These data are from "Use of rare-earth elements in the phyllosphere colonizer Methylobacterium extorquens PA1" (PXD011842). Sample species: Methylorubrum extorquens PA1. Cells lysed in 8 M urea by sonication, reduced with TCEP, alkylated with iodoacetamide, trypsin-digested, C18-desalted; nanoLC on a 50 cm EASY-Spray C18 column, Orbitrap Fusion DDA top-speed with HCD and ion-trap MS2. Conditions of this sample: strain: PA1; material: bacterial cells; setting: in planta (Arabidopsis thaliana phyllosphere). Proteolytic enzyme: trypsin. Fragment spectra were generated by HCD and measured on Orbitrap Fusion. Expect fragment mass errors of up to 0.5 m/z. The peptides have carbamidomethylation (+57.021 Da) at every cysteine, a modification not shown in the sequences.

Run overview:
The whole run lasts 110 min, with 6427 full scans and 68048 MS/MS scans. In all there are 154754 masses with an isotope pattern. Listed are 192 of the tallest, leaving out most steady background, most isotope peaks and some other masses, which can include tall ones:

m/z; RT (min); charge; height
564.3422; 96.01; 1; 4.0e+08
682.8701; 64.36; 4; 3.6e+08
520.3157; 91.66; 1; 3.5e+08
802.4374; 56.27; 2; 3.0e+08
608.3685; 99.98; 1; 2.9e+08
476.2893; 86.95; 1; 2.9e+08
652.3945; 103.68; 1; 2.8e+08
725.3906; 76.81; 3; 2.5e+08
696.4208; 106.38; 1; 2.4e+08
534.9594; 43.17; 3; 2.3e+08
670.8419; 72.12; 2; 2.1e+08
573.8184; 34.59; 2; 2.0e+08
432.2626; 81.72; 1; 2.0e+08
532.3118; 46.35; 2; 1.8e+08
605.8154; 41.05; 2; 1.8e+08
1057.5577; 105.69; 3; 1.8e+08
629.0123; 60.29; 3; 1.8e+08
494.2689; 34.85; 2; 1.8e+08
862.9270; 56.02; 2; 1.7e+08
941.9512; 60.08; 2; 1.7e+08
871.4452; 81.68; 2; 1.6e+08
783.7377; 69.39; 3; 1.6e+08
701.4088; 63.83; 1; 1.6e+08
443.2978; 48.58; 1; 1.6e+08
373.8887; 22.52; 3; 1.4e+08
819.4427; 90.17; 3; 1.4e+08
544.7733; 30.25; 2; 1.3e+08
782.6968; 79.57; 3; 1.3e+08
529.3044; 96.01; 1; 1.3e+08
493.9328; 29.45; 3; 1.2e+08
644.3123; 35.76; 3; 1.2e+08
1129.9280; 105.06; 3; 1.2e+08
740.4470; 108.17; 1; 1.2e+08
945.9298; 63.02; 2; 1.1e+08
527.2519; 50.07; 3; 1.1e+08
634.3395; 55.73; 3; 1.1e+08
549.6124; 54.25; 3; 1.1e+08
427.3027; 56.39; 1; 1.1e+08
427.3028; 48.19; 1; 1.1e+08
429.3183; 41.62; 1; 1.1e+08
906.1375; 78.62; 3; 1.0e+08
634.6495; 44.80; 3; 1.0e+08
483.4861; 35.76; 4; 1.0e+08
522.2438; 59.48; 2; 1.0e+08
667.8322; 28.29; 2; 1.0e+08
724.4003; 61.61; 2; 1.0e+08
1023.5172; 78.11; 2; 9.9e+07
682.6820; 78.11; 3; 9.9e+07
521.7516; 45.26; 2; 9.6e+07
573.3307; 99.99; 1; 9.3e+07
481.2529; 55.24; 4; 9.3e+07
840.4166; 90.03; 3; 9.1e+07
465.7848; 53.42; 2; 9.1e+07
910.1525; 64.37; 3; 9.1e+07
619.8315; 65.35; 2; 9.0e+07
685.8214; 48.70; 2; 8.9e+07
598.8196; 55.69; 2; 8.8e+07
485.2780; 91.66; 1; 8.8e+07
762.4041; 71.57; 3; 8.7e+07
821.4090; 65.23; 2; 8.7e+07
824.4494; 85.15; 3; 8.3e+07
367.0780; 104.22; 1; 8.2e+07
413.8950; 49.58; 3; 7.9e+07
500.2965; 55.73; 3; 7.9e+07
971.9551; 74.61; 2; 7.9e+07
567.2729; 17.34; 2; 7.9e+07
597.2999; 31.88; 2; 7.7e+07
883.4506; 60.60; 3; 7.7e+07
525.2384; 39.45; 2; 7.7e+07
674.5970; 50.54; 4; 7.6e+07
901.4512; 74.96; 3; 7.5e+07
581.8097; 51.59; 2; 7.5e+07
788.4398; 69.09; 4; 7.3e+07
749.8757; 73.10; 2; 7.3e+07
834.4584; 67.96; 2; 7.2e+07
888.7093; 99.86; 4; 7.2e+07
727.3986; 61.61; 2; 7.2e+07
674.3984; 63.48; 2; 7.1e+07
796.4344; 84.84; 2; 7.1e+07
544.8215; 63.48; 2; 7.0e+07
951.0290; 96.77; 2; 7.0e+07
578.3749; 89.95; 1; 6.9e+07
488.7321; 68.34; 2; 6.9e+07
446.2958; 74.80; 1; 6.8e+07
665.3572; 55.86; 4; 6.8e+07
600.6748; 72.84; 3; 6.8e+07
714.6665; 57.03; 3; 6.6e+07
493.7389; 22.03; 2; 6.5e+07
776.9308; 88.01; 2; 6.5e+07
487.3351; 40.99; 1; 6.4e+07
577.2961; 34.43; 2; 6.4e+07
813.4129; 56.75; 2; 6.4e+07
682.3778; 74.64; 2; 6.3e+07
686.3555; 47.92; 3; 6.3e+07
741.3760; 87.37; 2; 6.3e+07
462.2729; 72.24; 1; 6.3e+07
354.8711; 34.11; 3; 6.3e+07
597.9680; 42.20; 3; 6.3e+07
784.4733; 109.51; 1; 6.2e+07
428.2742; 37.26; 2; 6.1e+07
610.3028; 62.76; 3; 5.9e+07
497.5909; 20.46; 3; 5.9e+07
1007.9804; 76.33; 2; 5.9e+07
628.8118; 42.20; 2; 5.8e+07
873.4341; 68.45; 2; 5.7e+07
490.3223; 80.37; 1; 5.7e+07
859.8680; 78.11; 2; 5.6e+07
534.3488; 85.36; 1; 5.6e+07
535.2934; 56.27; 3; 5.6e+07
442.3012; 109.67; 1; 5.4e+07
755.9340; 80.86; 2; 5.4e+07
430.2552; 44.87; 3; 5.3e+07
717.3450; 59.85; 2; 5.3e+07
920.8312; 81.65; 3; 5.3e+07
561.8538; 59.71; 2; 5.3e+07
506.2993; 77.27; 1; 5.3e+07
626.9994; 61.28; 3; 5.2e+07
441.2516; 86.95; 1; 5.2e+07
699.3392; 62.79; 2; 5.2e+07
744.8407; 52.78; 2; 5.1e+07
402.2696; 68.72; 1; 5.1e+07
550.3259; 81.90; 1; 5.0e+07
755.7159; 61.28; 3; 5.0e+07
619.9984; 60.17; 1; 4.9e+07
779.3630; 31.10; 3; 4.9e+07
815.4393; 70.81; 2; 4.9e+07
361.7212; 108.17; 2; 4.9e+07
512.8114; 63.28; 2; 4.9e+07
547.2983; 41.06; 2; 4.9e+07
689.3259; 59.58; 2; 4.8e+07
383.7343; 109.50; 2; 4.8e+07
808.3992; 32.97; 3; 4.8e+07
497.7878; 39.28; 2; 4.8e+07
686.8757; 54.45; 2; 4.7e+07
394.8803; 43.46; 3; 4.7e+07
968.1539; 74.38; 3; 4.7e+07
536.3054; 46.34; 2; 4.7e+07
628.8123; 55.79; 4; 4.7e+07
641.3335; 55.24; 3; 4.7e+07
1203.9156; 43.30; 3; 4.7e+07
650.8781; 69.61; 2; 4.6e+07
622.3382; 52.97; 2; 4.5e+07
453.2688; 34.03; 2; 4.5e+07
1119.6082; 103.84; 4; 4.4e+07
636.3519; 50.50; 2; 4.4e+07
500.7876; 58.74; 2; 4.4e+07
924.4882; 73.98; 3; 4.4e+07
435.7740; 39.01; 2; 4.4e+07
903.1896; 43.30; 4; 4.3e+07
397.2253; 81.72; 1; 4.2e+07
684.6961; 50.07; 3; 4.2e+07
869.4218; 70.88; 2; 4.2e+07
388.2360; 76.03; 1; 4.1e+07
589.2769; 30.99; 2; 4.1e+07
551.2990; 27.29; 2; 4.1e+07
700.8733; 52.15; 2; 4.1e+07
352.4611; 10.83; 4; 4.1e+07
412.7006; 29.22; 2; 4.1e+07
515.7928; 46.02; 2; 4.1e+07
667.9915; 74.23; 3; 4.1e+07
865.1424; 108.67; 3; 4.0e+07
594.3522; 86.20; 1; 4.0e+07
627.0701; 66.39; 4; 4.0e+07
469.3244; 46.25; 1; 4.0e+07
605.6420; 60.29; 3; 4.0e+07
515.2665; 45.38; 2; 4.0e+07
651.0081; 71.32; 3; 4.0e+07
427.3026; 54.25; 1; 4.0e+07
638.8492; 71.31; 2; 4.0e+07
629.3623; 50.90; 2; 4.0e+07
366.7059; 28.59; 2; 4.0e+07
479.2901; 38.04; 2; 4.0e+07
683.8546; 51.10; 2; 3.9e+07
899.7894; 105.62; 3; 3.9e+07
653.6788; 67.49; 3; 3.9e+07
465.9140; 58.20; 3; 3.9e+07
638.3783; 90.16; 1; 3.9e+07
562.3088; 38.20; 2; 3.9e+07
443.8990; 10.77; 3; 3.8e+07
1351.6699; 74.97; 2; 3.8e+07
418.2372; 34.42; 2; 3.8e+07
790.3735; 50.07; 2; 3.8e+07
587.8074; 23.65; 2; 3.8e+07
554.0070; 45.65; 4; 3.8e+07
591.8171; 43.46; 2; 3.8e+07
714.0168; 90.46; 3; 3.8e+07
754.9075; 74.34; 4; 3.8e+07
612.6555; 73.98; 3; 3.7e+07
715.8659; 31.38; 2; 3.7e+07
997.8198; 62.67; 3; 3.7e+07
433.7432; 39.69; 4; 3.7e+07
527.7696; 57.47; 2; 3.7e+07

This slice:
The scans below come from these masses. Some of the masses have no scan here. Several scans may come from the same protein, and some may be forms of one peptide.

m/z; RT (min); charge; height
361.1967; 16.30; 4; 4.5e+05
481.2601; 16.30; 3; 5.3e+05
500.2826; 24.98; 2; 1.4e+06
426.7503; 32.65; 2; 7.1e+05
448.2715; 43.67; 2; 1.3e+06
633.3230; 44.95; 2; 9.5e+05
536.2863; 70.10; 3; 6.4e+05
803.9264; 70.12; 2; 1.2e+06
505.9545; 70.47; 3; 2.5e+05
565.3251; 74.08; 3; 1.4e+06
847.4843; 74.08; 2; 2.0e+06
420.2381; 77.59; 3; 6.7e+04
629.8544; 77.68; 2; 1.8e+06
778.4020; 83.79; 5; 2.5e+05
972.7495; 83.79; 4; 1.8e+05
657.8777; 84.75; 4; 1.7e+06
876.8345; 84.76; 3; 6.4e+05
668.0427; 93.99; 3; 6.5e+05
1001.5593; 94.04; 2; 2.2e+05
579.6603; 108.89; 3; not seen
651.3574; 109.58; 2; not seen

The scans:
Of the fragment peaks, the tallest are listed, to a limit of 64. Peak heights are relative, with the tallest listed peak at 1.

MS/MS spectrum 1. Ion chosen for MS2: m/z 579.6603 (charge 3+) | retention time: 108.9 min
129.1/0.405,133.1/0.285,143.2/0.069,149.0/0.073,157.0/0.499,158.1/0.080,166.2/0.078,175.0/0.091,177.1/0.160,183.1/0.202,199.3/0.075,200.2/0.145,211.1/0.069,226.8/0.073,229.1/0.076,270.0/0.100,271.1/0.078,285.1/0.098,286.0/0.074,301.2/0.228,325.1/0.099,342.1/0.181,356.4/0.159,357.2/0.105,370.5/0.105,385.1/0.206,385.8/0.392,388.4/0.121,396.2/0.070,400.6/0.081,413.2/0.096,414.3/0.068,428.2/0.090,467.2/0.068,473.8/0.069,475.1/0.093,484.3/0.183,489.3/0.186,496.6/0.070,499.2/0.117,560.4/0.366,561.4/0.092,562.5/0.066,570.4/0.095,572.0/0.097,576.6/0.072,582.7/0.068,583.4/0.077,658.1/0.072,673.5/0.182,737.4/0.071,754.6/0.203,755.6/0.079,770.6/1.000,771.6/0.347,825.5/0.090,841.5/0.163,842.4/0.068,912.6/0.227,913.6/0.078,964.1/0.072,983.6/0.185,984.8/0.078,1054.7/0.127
Putative peptide: [Carbamyl]-LLDVAQAAAAPLATAAAR (85%)
Protein: NADPH-dependent FMN reductase (Mchl_3713, B7KX07, Methylorubrum extorquens)
Fragment assignments:
388.4	y4
489.3	y5
560.4	y6
673.5	y7
770.6	y8
385.8	y8(2+)
841.5	y9
912.6	y10
983.6	y11
1054.7	y12
157.0	b1
754.6	b7
825.5	b8
229.1	y2-17
129.1	a1
484.3	b4 or b10(2+)
561.4	y6+i
755.6	b7+i
771.6	y8+i
842.4	y9+i
913.6	y10+i
984.8	y11+i

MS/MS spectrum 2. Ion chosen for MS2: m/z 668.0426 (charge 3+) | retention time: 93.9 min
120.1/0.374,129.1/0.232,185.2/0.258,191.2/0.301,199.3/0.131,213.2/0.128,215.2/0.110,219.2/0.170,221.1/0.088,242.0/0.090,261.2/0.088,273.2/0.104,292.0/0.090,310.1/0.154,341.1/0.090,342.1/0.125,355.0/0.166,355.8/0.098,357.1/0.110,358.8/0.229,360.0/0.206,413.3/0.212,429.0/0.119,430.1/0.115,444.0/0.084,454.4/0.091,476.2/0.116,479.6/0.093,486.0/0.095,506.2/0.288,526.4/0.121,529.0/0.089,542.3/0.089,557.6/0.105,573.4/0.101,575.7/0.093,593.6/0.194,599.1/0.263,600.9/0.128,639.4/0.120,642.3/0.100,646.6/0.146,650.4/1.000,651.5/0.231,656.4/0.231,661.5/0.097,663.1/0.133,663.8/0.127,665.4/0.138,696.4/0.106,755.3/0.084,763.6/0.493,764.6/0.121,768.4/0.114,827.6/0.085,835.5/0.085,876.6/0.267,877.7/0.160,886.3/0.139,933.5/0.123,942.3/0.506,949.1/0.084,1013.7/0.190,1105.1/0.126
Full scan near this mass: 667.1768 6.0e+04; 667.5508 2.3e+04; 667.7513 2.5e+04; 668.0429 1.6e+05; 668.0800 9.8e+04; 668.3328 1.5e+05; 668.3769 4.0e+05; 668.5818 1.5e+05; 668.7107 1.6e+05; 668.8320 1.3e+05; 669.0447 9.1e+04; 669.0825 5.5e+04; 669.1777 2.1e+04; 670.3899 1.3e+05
Putative peptide: IVEAIETADALIIGSPVYK (99%)
Protein: NADPH-dependent FMN reductase (Mchl_3713, B7KX07, Methylorubrum extorquens)
Fragment assignments:
310.1	y2
506.2	y4
650.4	y6
763.6	y7
876.6	y8
213.2	b2
342.1	b3
413.3	b4
526.4	b5
827.6	b8
942.3	b9
1013.7	b10
129.1	y1-18
185.2	a2
651.5	y6+i
764.6	y7+i
877.7	y8+i

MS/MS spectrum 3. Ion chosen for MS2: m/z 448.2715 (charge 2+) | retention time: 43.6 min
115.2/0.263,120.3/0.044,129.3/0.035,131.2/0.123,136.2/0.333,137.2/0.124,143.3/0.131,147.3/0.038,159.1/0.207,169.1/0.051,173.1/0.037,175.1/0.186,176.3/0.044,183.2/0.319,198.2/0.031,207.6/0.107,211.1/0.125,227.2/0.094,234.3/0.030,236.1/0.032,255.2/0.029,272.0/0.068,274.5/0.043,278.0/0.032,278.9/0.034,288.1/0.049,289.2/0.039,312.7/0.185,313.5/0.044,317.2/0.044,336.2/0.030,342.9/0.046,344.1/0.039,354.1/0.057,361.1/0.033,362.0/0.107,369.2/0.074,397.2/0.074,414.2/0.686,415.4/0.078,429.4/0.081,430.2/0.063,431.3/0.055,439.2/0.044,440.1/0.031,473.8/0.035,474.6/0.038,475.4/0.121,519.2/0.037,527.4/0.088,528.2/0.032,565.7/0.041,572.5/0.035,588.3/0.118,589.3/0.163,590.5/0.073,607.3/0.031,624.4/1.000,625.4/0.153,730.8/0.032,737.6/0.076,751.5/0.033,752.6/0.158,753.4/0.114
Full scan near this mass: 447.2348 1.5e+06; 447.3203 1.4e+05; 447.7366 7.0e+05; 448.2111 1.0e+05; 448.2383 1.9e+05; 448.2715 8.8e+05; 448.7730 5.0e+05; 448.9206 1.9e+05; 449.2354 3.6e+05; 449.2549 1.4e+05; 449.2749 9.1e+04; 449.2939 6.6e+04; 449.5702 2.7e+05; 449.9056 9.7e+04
Putative peptide: SALPLPAAR (99%)
Protein: NADPH-dependent FMN reductase (Mchl_3713, B7KX07, Methylorubrum extorquens)
Fragment assignments:
175.1	y1
317.2	y3
414.2	y4
207.6	y4(2+)
527.4	y5
624.4	y6
312.7	y6(2+)
159.1	b2
369.2	b4
397.2	y4-17
131.2	a2
528.2	y5+i
625.4	y6+i

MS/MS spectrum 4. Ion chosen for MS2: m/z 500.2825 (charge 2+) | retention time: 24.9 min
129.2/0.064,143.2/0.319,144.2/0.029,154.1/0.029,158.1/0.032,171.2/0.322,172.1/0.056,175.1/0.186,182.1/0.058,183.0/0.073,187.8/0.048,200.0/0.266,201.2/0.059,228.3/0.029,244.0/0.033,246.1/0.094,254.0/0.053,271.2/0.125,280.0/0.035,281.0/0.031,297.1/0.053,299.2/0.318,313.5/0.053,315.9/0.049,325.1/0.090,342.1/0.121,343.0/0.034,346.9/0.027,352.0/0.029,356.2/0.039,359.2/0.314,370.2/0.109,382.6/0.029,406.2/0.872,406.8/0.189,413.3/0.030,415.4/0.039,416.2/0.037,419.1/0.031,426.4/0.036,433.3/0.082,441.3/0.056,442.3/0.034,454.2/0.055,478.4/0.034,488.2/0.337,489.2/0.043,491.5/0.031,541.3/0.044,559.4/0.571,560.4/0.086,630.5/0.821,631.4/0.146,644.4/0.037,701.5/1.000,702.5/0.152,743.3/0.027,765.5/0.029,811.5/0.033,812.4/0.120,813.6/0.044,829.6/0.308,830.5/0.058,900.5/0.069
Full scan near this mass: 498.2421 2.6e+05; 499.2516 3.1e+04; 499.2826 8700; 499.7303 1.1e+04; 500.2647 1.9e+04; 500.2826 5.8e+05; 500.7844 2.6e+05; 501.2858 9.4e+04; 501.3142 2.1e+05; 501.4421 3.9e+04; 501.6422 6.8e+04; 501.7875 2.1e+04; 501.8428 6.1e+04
Putative peptide: VAQAAAELAR (99%)
Protein: NADPH-dependent FMN reductase (Mchl_3713, B7KX07, Methylorubrum extorquens)
Fragment assignments:
175.1	y1
246.1	y2
359.2	y3
488.2	y4
559.4	y5
630.5	y6
701.5	y7
829.6	y8
900.5	y9
171.2	b2
299.2	b3
370.2	b4
441.3	b5
158.1	y1-17
228.3	y2-18
541.3	y5-18
811.5	y8-18
812.4	y8-17
143.2	a2
271.2	a3
489.2	y4+i
560.4	y5+i
631.4	y6+i
702.5	y7+i
813.6	y8-17+i
830.5	y8+i

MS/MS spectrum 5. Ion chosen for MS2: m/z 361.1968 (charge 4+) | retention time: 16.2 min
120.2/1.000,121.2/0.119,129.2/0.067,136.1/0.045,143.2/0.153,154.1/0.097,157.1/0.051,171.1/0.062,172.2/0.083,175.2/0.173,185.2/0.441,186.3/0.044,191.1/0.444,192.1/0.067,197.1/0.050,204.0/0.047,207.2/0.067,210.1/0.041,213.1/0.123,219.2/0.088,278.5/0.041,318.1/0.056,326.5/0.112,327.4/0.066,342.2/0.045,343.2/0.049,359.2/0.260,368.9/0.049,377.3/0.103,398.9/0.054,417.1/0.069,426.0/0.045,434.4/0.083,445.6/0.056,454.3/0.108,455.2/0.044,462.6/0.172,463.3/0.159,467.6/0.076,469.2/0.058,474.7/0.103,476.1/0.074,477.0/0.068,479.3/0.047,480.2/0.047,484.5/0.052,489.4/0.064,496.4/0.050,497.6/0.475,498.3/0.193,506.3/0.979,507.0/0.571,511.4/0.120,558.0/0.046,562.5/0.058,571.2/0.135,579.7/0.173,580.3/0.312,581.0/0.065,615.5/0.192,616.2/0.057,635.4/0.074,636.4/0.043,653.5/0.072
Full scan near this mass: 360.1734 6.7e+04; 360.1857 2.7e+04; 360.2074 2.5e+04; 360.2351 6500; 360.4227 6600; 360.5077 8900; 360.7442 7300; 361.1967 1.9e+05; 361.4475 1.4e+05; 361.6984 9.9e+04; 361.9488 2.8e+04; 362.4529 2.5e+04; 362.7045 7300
Putative peptide: IVAFSGNTHRPSR (99%)
Protein: NADPH-dependent FMN reductase (Mchl_3713, B7KX07, Methylorubrum extorquens)
Fragment assignments:
175.2	y1
359.2	y3
377.3	y6(2+)
434.4	y7(2+)
462.6	y8(2+)
506.3	y9(2+)
579.7	y10(2+)
615.5	y11(2+)
213.1	b2
185.2	a2
120.2	imm. F

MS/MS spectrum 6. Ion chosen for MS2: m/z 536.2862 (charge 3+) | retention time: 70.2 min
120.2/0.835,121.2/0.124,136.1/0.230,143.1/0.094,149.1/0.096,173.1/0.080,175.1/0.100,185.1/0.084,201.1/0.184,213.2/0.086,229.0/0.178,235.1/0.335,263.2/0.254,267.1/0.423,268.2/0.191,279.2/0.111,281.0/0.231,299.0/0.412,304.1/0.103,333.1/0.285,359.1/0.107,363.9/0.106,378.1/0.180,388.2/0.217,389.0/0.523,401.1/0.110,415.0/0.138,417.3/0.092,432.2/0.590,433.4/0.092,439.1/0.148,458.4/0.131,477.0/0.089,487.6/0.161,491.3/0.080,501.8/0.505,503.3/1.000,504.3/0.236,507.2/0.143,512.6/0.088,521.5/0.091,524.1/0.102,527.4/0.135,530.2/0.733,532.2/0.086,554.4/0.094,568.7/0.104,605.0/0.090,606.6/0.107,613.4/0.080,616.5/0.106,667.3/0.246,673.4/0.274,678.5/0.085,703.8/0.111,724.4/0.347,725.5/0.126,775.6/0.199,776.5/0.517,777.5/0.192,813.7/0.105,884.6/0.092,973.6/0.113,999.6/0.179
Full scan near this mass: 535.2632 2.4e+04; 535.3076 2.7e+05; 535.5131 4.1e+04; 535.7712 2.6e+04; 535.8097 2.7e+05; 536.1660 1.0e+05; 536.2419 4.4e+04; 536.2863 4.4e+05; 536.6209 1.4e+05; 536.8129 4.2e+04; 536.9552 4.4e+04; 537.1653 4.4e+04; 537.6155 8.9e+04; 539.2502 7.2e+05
Putative peptide: VYDLVDAGTGIAVASR (99%)
Protein: NADPH-dependent FMN reductase (Mchl_3713, B7KX07, Methylorubrum extorquens)
Fragment assignments:
175.1	y1
333.1	y3
432.2	y4
503.3	y5
616.5	y6
263.2	b2
378.1	b3
491.3	b4
776.5	b7
389.0	b7(2+)
417.3	b8(2+)
235.1	a2
673.4	y7 or b14(2+)
530.2	parent-18(3+)
136.1	imm. Y
433.4	y4+i
504.3	y5+i
777.5	b7+i

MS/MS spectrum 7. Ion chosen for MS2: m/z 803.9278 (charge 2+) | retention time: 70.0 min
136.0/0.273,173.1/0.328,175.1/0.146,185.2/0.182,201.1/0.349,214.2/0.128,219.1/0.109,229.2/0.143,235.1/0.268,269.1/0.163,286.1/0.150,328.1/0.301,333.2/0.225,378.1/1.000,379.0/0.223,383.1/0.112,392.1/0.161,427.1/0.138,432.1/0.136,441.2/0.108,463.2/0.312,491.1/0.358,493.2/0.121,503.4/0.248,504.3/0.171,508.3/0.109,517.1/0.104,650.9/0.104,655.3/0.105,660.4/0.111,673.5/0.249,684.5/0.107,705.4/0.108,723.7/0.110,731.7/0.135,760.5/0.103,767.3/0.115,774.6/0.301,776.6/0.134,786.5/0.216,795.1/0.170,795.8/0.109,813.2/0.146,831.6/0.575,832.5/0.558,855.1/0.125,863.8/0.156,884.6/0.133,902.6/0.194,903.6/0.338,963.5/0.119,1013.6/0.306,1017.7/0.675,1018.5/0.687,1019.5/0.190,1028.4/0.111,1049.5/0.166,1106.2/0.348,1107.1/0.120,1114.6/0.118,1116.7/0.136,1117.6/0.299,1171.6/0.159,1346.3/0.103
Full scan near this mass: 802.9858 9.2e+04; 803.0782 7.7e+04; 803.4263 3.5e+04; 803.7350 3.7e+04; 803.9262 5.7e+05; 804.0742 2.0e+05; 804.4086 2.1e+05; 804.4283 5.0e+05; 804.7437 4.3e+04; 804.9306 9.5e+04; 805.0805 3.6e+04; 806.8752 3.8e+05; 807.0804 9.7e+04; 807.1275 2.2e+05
Same neutral mass as scan 6, in a different charge state and at about the same time. Recurring here: scan 6's b3, b7, y1, y3 and y5.
Putative peptide: VYDLVDAGTGIAVASR (99%)
Protein: NADPH-dependent FMN reductase (Mchl_3713, B7KX07, Methylorubrum extorquens)
Fragment assignments:
175.1	y1
333.2	y3
503.4	y5
673.5	y7
774.6	y8
831.6	y9
902.6	y10
1017.7	y11
1116.7	y12
378.1	b3
705.4	b6
776.6	b7
884.6	y10-18
795.1	parent-18(2+)
136.0	imm. Y
379.0	b3+i

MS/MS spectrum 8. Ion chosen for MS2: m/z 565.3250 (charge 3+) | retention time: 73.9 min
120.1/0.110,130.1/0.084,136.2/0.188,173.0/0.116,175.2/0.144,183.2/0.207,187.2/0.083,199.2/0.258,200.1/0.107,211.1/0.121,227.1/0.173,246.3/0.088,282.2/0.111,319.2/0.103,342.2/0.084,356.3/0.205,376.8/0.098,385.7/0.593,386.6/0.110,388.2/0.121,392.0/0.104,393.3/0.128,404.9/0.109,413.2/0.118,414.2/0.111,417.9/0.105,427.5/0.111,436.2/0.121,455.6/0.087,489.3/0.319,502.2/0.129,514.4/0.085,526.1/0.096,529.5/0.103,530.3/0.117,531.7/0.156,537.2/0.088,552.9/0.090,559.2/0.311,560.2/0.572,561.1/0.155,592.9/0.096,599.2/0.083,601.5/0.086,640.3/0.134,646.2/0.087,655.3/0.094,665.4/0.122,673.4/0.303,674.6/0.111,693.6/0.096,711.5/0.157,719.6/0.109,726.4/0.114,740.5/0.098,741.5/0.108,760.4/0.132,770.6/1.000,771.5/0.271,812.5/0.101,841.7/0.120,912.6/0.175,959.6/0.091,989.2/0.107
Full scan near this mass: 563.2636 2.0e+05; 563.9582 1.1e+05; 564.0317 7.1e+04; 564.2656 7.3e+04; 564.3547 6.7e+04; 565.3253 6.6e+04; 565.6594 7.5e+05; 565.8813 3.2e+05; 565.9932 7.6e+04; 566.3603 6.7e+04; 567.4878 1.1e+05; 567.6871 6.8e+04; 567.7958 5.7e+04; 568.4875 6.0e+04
Compared with scan 1, this peptide measures about 43.01 Da lighter. Recurring here: scan 1's y4, y5, y6, y7, y8, y8(2+) and y10. Shifted by that mass: that scan's b7 to 711.5.
Putative peptide: LLDVAQAAAAPLATAAAR (99%)
Protein: NADPH-dependent FMN reductase (Mchl_3713, B7KX07, Methylorubrum extorquens)
Fragment assignments:
175.2	y1
246.3	y2
388.2	y4
489.3	y5
560.2	y6
673.4	y7
770.6	y8
385.7	y8(2+)
912.6	y10
227.1	b2
342.2	b3
640.3	b6
711.5	b7
427.5	b9(2+)
760.4	b17(2+)
199.2	a2
561.1	y6+i
674.6	y7+i
771.5	y8+i

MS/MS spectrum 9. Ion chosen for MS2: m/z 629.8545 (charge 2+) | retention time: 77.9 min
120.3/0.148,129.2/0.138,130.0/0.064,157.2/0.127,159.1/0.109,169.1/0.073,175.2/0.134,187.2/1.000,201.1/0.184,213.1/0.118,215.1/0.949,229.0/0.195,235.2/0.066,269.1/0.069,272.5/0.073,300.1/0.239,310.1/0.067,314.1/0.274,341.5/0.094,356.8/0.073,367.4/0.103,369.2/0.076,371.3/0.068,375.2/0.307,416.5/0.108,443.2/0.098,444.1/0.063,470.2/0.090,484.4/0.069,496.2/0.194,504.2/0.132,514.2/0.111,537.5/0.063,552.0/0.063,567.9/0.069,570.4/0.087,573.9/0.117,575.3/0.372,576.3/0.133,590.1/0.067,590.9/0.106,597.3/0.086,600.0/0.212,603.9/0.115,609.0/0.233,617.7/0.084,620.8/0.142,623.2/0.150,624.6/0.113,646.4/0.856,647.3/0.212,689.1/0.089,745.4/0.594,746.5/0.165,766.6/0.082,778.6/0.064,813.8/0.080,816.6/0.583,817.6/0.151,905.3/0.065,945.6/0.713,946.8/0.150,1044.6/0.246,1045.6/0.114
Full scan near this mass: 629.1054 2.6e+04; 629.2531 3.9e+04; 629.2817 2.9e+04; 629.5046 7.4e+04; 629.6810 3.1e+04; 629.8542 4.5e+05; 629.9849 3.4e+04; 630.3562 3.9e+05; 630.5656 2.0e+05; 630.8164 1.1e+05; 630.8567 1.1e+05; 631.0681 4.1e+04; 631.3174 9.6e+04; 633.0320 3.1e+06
Putative peptide: TLVEAVAAELSR (99%)
Protein: NADPH-dependent FMN reductase (Mchl_3713, B7KX07, Methylorubrum extorquens)
Fragment assignments:
175.2	y1
375.2	y3
504.2	y4
575.3	y5
646.4	y6
745.4	y7
816.6	y8
945.6	y9
1044.6	y10
215.1	b2
314.1	b3
443.2	b4
514.2	b5
157.2	y1-18
187.2	a2
620.8	parent-18(2+)
576.3	y5+i
647.3	y6+i
746.5	y7+i
817.6	y8+i
1045.6	y10+i

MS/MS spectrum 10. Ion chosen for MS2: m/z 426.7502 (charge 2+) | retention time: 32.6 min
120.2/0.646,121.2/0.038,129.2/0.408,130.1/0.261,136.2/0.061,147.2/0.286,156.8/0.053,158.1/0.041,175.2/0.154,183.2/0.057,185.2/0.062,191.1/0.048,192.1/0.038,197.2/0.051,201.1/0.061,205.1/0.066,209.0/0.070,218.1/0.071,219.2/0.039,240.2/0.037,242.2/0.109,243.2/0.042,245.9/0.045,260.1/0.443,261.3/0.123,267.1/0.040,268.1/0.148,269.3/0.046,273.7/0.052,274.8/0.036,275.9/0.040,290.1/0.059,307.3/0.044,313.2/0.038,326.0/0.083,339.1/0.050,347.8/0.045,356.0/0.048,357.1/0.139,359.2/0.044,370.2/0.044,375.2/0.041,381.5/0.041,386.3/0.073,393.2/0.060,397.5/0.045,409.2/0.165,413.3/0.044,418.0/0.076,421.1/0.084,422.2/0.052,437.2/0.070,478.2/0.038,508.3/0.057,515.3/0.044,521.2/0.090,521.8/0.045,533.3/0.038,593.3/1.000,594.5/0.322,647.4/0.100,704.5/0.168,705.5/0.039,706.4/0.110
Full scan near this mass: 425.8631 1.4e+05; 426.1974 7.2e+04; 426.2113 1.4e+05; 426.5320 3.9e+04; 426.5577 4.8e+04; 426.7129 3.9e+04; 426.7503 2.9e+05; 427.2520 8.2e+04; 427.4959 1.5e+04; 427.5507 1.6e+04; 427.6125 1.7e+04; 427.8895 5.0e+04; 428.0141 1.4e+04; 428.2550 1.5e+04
Putative peptide: [Gln->pyro-Glu]-QRPIDLK (50%)
Protein: NADPH-dependent FMN reductase (Mchl_3713, B7KX07, Methylorubrum extorquens), if the peptide is right
Fragment assignments:
147.2	y1
260.1	y2
375.2	y3
268.1	b2
478.2	b4
593.3	b5
706.4	b6
129.2	y1-18
242.2	y2-18
240.2	a2

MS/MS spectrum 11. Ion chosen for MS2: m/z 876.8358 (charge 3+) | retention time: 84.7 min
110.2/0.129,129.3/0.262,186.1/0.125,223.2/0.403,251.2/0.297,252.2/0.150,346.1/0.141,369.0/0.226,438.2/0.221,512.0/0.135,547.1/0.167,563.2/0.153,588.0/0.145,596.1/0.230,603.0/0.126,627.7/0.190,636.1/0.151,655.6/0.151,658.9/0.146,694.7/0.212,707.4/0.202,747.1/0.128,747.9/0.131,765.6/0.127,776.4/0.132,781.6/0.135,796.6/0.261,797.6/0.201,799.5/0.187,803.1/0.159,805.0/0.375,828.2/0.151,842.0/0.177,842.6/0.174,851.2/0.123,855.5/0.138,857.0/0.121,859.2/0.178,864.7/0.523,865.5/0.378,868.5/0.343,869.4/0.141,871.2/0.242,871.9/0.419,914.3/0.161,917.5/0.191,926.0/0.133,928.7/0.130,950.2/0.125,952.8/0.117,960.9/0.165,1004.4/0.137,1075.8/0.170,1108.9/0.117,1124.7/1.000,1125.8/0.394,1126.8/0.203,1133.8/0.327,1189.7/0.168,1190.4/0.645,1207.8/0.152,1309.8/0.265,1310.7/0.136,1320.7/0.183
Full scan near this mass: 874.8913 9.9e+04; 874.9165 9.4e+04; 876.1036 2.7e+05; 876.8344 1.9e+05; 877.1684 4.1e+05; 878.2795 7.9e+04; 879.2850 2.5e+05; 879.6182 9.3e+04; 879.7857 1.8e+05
Putative peptide: HLIDFVAPEALIGKPVVLTATGGGPR (90%)
Protein: NADPH-dependent FMN reductase (Mchl_3713, B7KX07, Methylorubrum extorquens)
Fragment assignments:
928.7	y10
1124.7	y12
1309.8	y14
655.6	y14(2+)
868.5	y18(2+)
917.5	y19(2+)
952.8	y20(2+)
1075.8	y22(2+)
1189.7	y24(2+)
251.2	b2
796.6	b7
512.0	b9(2+)
851.2	b16(2+)
707.4	b6-18
842.0	b16-18(2+)
223.2	a2
871.2	parent-18(3+)
1125.8	y12+i
1310.7	y14+i

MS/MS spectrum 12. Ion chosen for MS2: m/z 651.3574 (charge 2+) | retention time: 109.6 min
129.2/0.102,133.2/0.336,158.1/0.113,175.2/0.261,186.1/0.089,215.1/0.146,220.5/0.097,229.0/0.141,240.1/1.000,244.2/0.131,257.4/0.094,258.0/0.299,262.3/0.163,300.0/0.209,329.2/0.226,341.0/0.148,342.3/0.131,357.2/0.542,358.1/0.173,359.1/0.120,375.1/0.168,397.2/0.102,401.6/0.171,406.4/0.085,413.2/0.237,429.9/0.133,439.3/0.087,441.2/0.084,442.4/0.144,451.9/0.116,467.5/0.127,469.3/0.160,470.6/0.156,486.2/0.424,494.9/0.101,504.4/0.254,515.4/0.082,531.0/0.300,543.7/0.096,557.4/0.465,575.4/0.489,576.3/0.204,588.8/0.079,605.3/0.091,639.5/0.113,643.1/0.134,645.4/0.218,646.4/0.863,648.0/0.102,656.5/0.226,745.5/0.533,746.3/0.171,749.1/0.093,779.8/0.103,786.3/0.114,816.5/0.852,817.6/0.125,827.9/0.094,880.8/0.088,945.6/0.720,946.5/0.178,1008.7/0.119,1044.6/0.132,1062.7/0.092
Against scan 9, this peptide measures about 43.01 Da heavier. The peaks in common include that scan's y1, y4, y5, y6, y7, y8, y9 and y10. Shifted by that mass: that scan's b3 to 357.2, b4 to 486.2, b5 to 557.4.
Putative peptide: [Carbamyl]-TLVEAVAAELSR (90%)
Protein: NADPH-dependent FMN reductase (Mchl_3713, B7KX07, Methylorubrum extorquens)
Fragment assignments:
175.2	y1
262.3	y2
504.4	y4
575.4	y5
646.4	y6
745.5	y7
816.5	y8
945.6	y9
1044.6	y10
357.2	b3
486.2	b4
557.4	b5
656.5	b6
244.2	y2-18
240.1	b2-18
329.2	a3
358.1	b3+i
576.3	y5+i
817.6	y8+i
946.5	y9+i

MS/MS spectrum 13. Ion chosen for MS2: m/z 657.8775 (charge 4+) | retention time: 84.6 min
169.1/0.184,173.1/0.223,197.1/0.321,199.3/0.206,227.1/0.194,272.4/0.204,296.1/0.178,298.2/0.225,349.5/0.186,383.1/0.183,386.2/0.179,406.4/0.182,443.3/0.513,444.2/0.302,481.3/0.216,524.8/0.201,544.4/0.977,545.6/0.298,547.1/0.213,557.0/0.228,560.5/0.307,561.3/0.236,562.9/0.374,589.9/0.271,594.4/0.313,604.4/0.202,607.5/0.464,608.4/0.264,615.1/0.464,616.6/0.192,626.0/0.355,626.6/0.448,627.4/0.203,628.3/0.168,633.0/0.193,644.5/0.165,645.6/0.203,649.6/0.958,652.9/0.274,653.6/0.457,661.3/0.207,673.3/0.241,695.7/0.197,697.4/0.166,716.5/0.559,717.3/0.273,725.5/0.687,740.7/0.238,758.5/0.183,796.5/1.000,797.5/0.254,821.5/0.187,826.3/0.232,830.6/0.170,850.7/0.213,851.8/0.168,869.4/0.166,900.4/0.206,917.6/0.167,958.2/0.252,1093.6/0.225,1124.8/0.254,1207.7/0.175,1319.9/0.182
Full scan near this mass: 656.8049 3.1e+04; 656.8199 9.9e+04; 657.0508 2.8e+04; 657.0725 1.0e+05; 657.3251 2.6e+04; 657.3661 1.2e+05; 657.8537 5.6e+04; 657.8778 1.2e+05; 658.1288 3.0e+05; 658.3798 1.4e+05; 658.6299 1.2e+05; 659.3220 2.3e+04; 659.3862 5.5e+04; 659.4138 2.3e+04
Putative peptide: HLIDFVAPEALIGKPVVLTATGGGPR (99%)
Protein: NADPH-dependent FMN reductase (Mchl_3713, B7KX07, Methylorubrum extorquens)
Fragment assignments:
272.4	y2
386.2	y4
443.3	y5
544.4	y6
615.1	y7
716.5	y8
1124.8	y12
562.9	y12(2+)
725.5	b6
796.5	b7
1093.6	b10
1319.9	b12
626.6	b5 or y13(2+)
653.6	parent-18(4+)
545.6	y6+i
717.3	y8+i
797.5	b7+i

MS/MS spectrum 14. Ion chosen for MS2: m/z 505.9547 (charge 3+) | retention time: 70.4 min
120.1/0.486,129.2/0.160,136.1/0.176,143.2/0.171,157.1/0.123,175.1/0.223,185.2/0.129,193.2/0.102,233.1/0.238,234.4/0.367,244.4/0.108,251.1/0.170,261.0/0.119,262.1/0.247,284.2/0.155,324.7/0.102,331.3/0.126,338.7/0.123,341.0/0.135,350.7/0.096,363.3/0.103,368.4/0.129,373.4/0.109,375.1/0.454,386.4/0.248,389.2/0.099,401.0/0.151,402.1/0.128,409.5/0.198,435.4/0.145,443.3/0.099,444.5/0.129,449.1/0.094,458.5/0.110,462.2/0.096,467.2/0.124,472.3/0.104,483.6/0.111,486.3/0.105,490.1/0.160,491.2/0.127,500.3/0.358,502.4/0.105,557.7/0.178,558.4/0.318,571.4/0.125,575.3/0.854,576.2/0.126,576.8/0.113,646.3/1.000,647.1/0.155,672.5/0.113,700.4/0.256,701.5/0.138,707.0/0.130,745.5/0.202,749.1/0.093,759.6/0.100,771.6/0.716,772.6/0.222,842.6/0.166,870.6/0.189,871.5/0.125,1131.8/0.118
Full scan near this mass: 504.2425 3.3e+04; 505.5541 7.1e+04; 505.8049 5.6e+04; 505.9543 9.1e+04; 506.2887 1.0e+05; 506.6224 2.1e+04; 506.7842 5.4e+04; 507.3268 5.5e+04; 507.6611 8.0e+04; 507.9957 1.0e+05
Compared with scan 9, this peptide measures about 257.15 Da heavier. The peaks in common include scan 9's y1, y3, y5, y6 and y7. Shifted by that mass: that scan's b2 to 472.3 (b4 here), b4 to 700.4 (b6 here), b5 to 771.6 (b7 here).
Putative peptide: TRTLVEAVAAELSR (99%)
Protein: NADPH-dependent FMN reductase (Mchl_3713, B7KX07, Methylorubrum extorquens)
Fragment assignments:
175.1	y1
262.1	y2
375.1	y3
575.3	y5
646.3	y6
745.5	y7
373.4	y7(2+)
472.3	b4
700.4	b6
350.7	b6(2+)
771.6	b7
386.4	b7(2+)
870.6	b8
157.1	y1-18
486.3	y4-18
331.3	a3
571.4	b5 or b11(2+)
500.3	parent-18(3+)
576.2	y5+i
647.1	y6+i
701.5	b6+i
772.6	b7+i
871.5	b8+i

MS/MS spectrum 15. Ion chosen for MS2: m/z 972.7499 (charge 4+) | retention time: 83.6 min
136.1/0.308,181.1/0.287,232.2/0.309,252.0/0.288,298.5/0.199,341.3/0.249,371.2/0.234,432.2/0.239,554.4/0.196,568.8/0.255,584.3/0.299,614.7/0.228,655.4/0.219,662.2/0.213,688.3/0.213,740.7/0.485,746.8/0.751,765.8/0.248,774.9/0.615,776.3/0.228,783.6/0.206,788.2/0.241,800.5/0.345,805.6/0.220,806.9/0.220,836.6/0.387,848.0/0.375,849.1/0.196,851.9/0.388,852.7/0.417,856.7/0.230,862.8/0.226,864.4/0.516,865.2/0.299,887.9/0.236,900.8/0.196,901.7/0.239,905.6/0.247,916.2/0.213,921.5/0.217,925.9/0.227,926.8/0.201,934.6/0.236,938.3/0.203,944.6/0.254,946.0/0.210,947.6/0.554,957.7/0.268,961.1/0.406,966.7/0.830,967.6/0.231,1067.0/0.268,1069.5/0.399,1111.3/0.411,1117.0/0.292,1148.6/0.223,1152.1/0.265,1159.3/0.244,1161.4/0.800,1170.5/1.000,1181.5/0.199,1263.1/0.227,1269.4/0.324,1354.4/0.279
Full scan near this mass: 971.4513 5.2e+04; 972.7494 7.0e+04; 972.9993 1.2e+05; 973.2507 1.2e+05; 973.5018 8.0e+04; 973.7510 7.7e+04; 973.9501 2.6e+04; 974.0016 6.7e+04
Putative peptide: HALVVEHSLRPLFGFFSAQTTPTAVYAGDTEIAEGR (90%)
Protein: NADPH-dependent FMN reductase (Mchl_3713, B7KX07, Methylorubrum extorquens)
Fragment assignments:
232.2	y2
432.2	y4
947.6	y9
1181.5	y11
852.7	b15(2+)
1069.5	b19(2+)
746.8	b20(3+)
1170.5	b21(2+)
1269.4	b23(2+)
1354.4	b25(2+)
957.7	b26(3+)
1161.4	b21-18(2+)
181.1	a2 or y3(2+)
136.1	imm. Y

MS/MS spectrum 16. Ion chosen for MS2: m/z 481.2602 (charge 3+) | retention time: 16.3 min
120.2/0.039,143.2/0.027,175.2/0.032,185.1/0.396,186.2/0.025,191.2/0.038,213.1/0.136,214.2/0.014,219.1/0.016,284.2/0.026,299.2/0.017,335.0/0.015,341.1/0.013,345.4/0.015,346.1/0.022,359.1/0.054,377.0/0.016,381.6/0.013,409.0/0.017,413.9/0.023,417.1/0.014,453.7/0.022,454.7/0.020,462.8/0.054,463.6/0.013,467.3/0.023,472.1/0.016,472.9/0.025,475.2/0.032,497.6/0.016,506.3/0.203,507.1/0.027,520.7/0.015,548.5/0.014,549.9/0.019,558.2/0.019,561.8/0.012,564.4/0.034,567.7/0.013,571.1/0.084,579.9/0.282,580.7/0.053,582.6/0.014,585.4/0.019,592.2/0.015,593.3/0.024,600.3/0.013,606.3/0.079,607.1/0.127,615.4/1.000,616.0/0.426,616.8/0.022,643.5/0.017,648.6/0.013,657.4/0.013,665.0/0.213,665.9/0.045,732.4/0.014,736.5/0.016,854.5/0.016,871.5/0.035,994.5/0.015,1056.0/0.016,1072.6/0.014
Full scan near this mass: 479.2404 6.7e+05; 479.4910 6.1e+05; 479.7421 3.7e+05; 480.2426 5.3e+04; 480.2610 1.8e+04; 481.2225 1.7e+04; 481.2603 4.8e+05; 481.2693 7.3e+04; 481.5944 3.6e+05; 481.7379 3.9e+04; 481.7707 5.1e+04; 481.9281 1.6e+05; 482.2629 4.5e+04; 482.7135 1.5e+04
Same neutral mass as scan 5, at another charge and at about the same time. Recurring here: that scan's b2, y1, y3, y8(2+), y9(2+), y10(2+) and y11(2+).
Putative peptide: IVAFSGNTHRPSR (99%)
Protein: NADPH-dependent FMN reductase (Mchl_3713, B7KX07, Methylorubrum extorquens)
Fragment assignments:
175.2	y1
359.1	y3
462.8	y8(2+)
506.3	y9(2+)
579.9	y10(2+)
615.4	y11(2+)
665.0	y12(2+)
213.1	b2
284.2	b3
453.7	y8-18(2+)
606.3	y11-18(2+)
607.1	y11-17(2+)
185.1	a2
571.1	y10-18(2+) or y10-17(2+)
475.2	parent-18(3+)
120.2	imm. F

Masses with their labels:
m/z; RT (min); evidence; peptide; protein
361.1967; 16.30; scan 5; IVAFSGNTHRPSR; NADPH-dependent FMN reductase (B7KX07)
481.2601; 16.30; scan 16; IVAFSGNTHRPSR; NADPH-dependent FMN reductase (B7KX07)
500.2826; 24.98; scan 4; VAQAAAELAR; NADPH-dependent FMN reductase (B7KX07)
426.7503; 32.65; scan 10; [Gln->pyro-Glu]-QRPIDLK (only a guess); NADPH-dependent FMN reductase (B7KX07), if the peptide is right
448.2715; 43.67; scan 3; SALPLPAAR; NADPH-dependent FMN reductase (B7KX07)
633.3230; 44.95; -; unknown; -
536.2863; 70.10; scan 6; VYDLVDAGTGIAVASR; NADPH-dependent FMN reductase (B7KX07)
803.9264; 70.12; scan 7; VYDLVDAGTGIAVASR; NADPH-dependent FMN reductase (B7KX07)
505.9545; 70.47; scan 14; TRTLVEAVAAELSR; NADPH-dependent FMN reductase (B7KX07)
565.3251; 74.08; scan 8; LLDVAQAAAAPLATAAAR; NADPH-dependent FMN reductase (B7KX07)
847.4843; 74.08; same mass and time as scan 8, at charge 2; LLDVAQAAAAPLATAAAR; NADPH-dependent FMN reductase (B7KX07)
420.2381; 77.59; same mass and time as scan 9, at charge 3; TLVEAVAAELSR; NADPH-dependent FMN reductase (B7KX07)
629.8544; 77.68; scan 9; TLVEAVAAELSR; NADPH-dependent FMN reductase (B7KX07)
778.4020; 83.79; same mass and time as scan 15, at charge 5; HALVVEHSLRPLFGFFSAQTTPTAVYAGDTEIAEGR; NADPH-dependent FMN reductase (B7KX07)
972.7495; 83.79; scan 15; HALVVEHSLRPLFGFFSAQTTPTAVYAGDTEIAEGR; NADPH-dependent FMN reductase (B7KX07)
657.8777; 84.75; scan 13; HLIDFVAPEALIGKPVVLTATGGGPR; NADPH-dependent FMN reductase (B7KX07)
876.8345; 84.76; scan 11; HLIDFVAPEALIGKPVVLTATGGGPR; NADPH-dependent FMN reductase (B7KX07)
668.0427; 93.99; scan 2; IVEAIETADALIIGSPVYK; NADPH-dependent FMN reductase (B7KX07)
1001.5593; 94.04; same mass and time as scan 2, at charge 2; IVEAIETADALIIGSPVYK; NADPH-dependent FMN reductase (B7KX07)
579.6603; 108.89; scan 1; [Carbamyl]-LLDVAQAAAAPLATAAAR; NADPH-dependent FMN reductase (B7KX07)
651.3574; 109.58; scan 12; [Carbamyl]-TLVEAVAAELSR; NADPH-dependent FMN reductase (B7KX07)

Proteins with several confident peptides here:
- Scans 1, 2, 3, 4, 5, 6, 7, 8, 9, 11, 12, 13, 14, 15 and 16: 10 peptides of NADPH-dependent FMN reductase (Mchl_3713, B7KX07, Methylorubrum extorquens). These scans cover residues 5-31, 39-82, 91-152 and 162-189 of its 189 residues. Scan 10 may belong here too.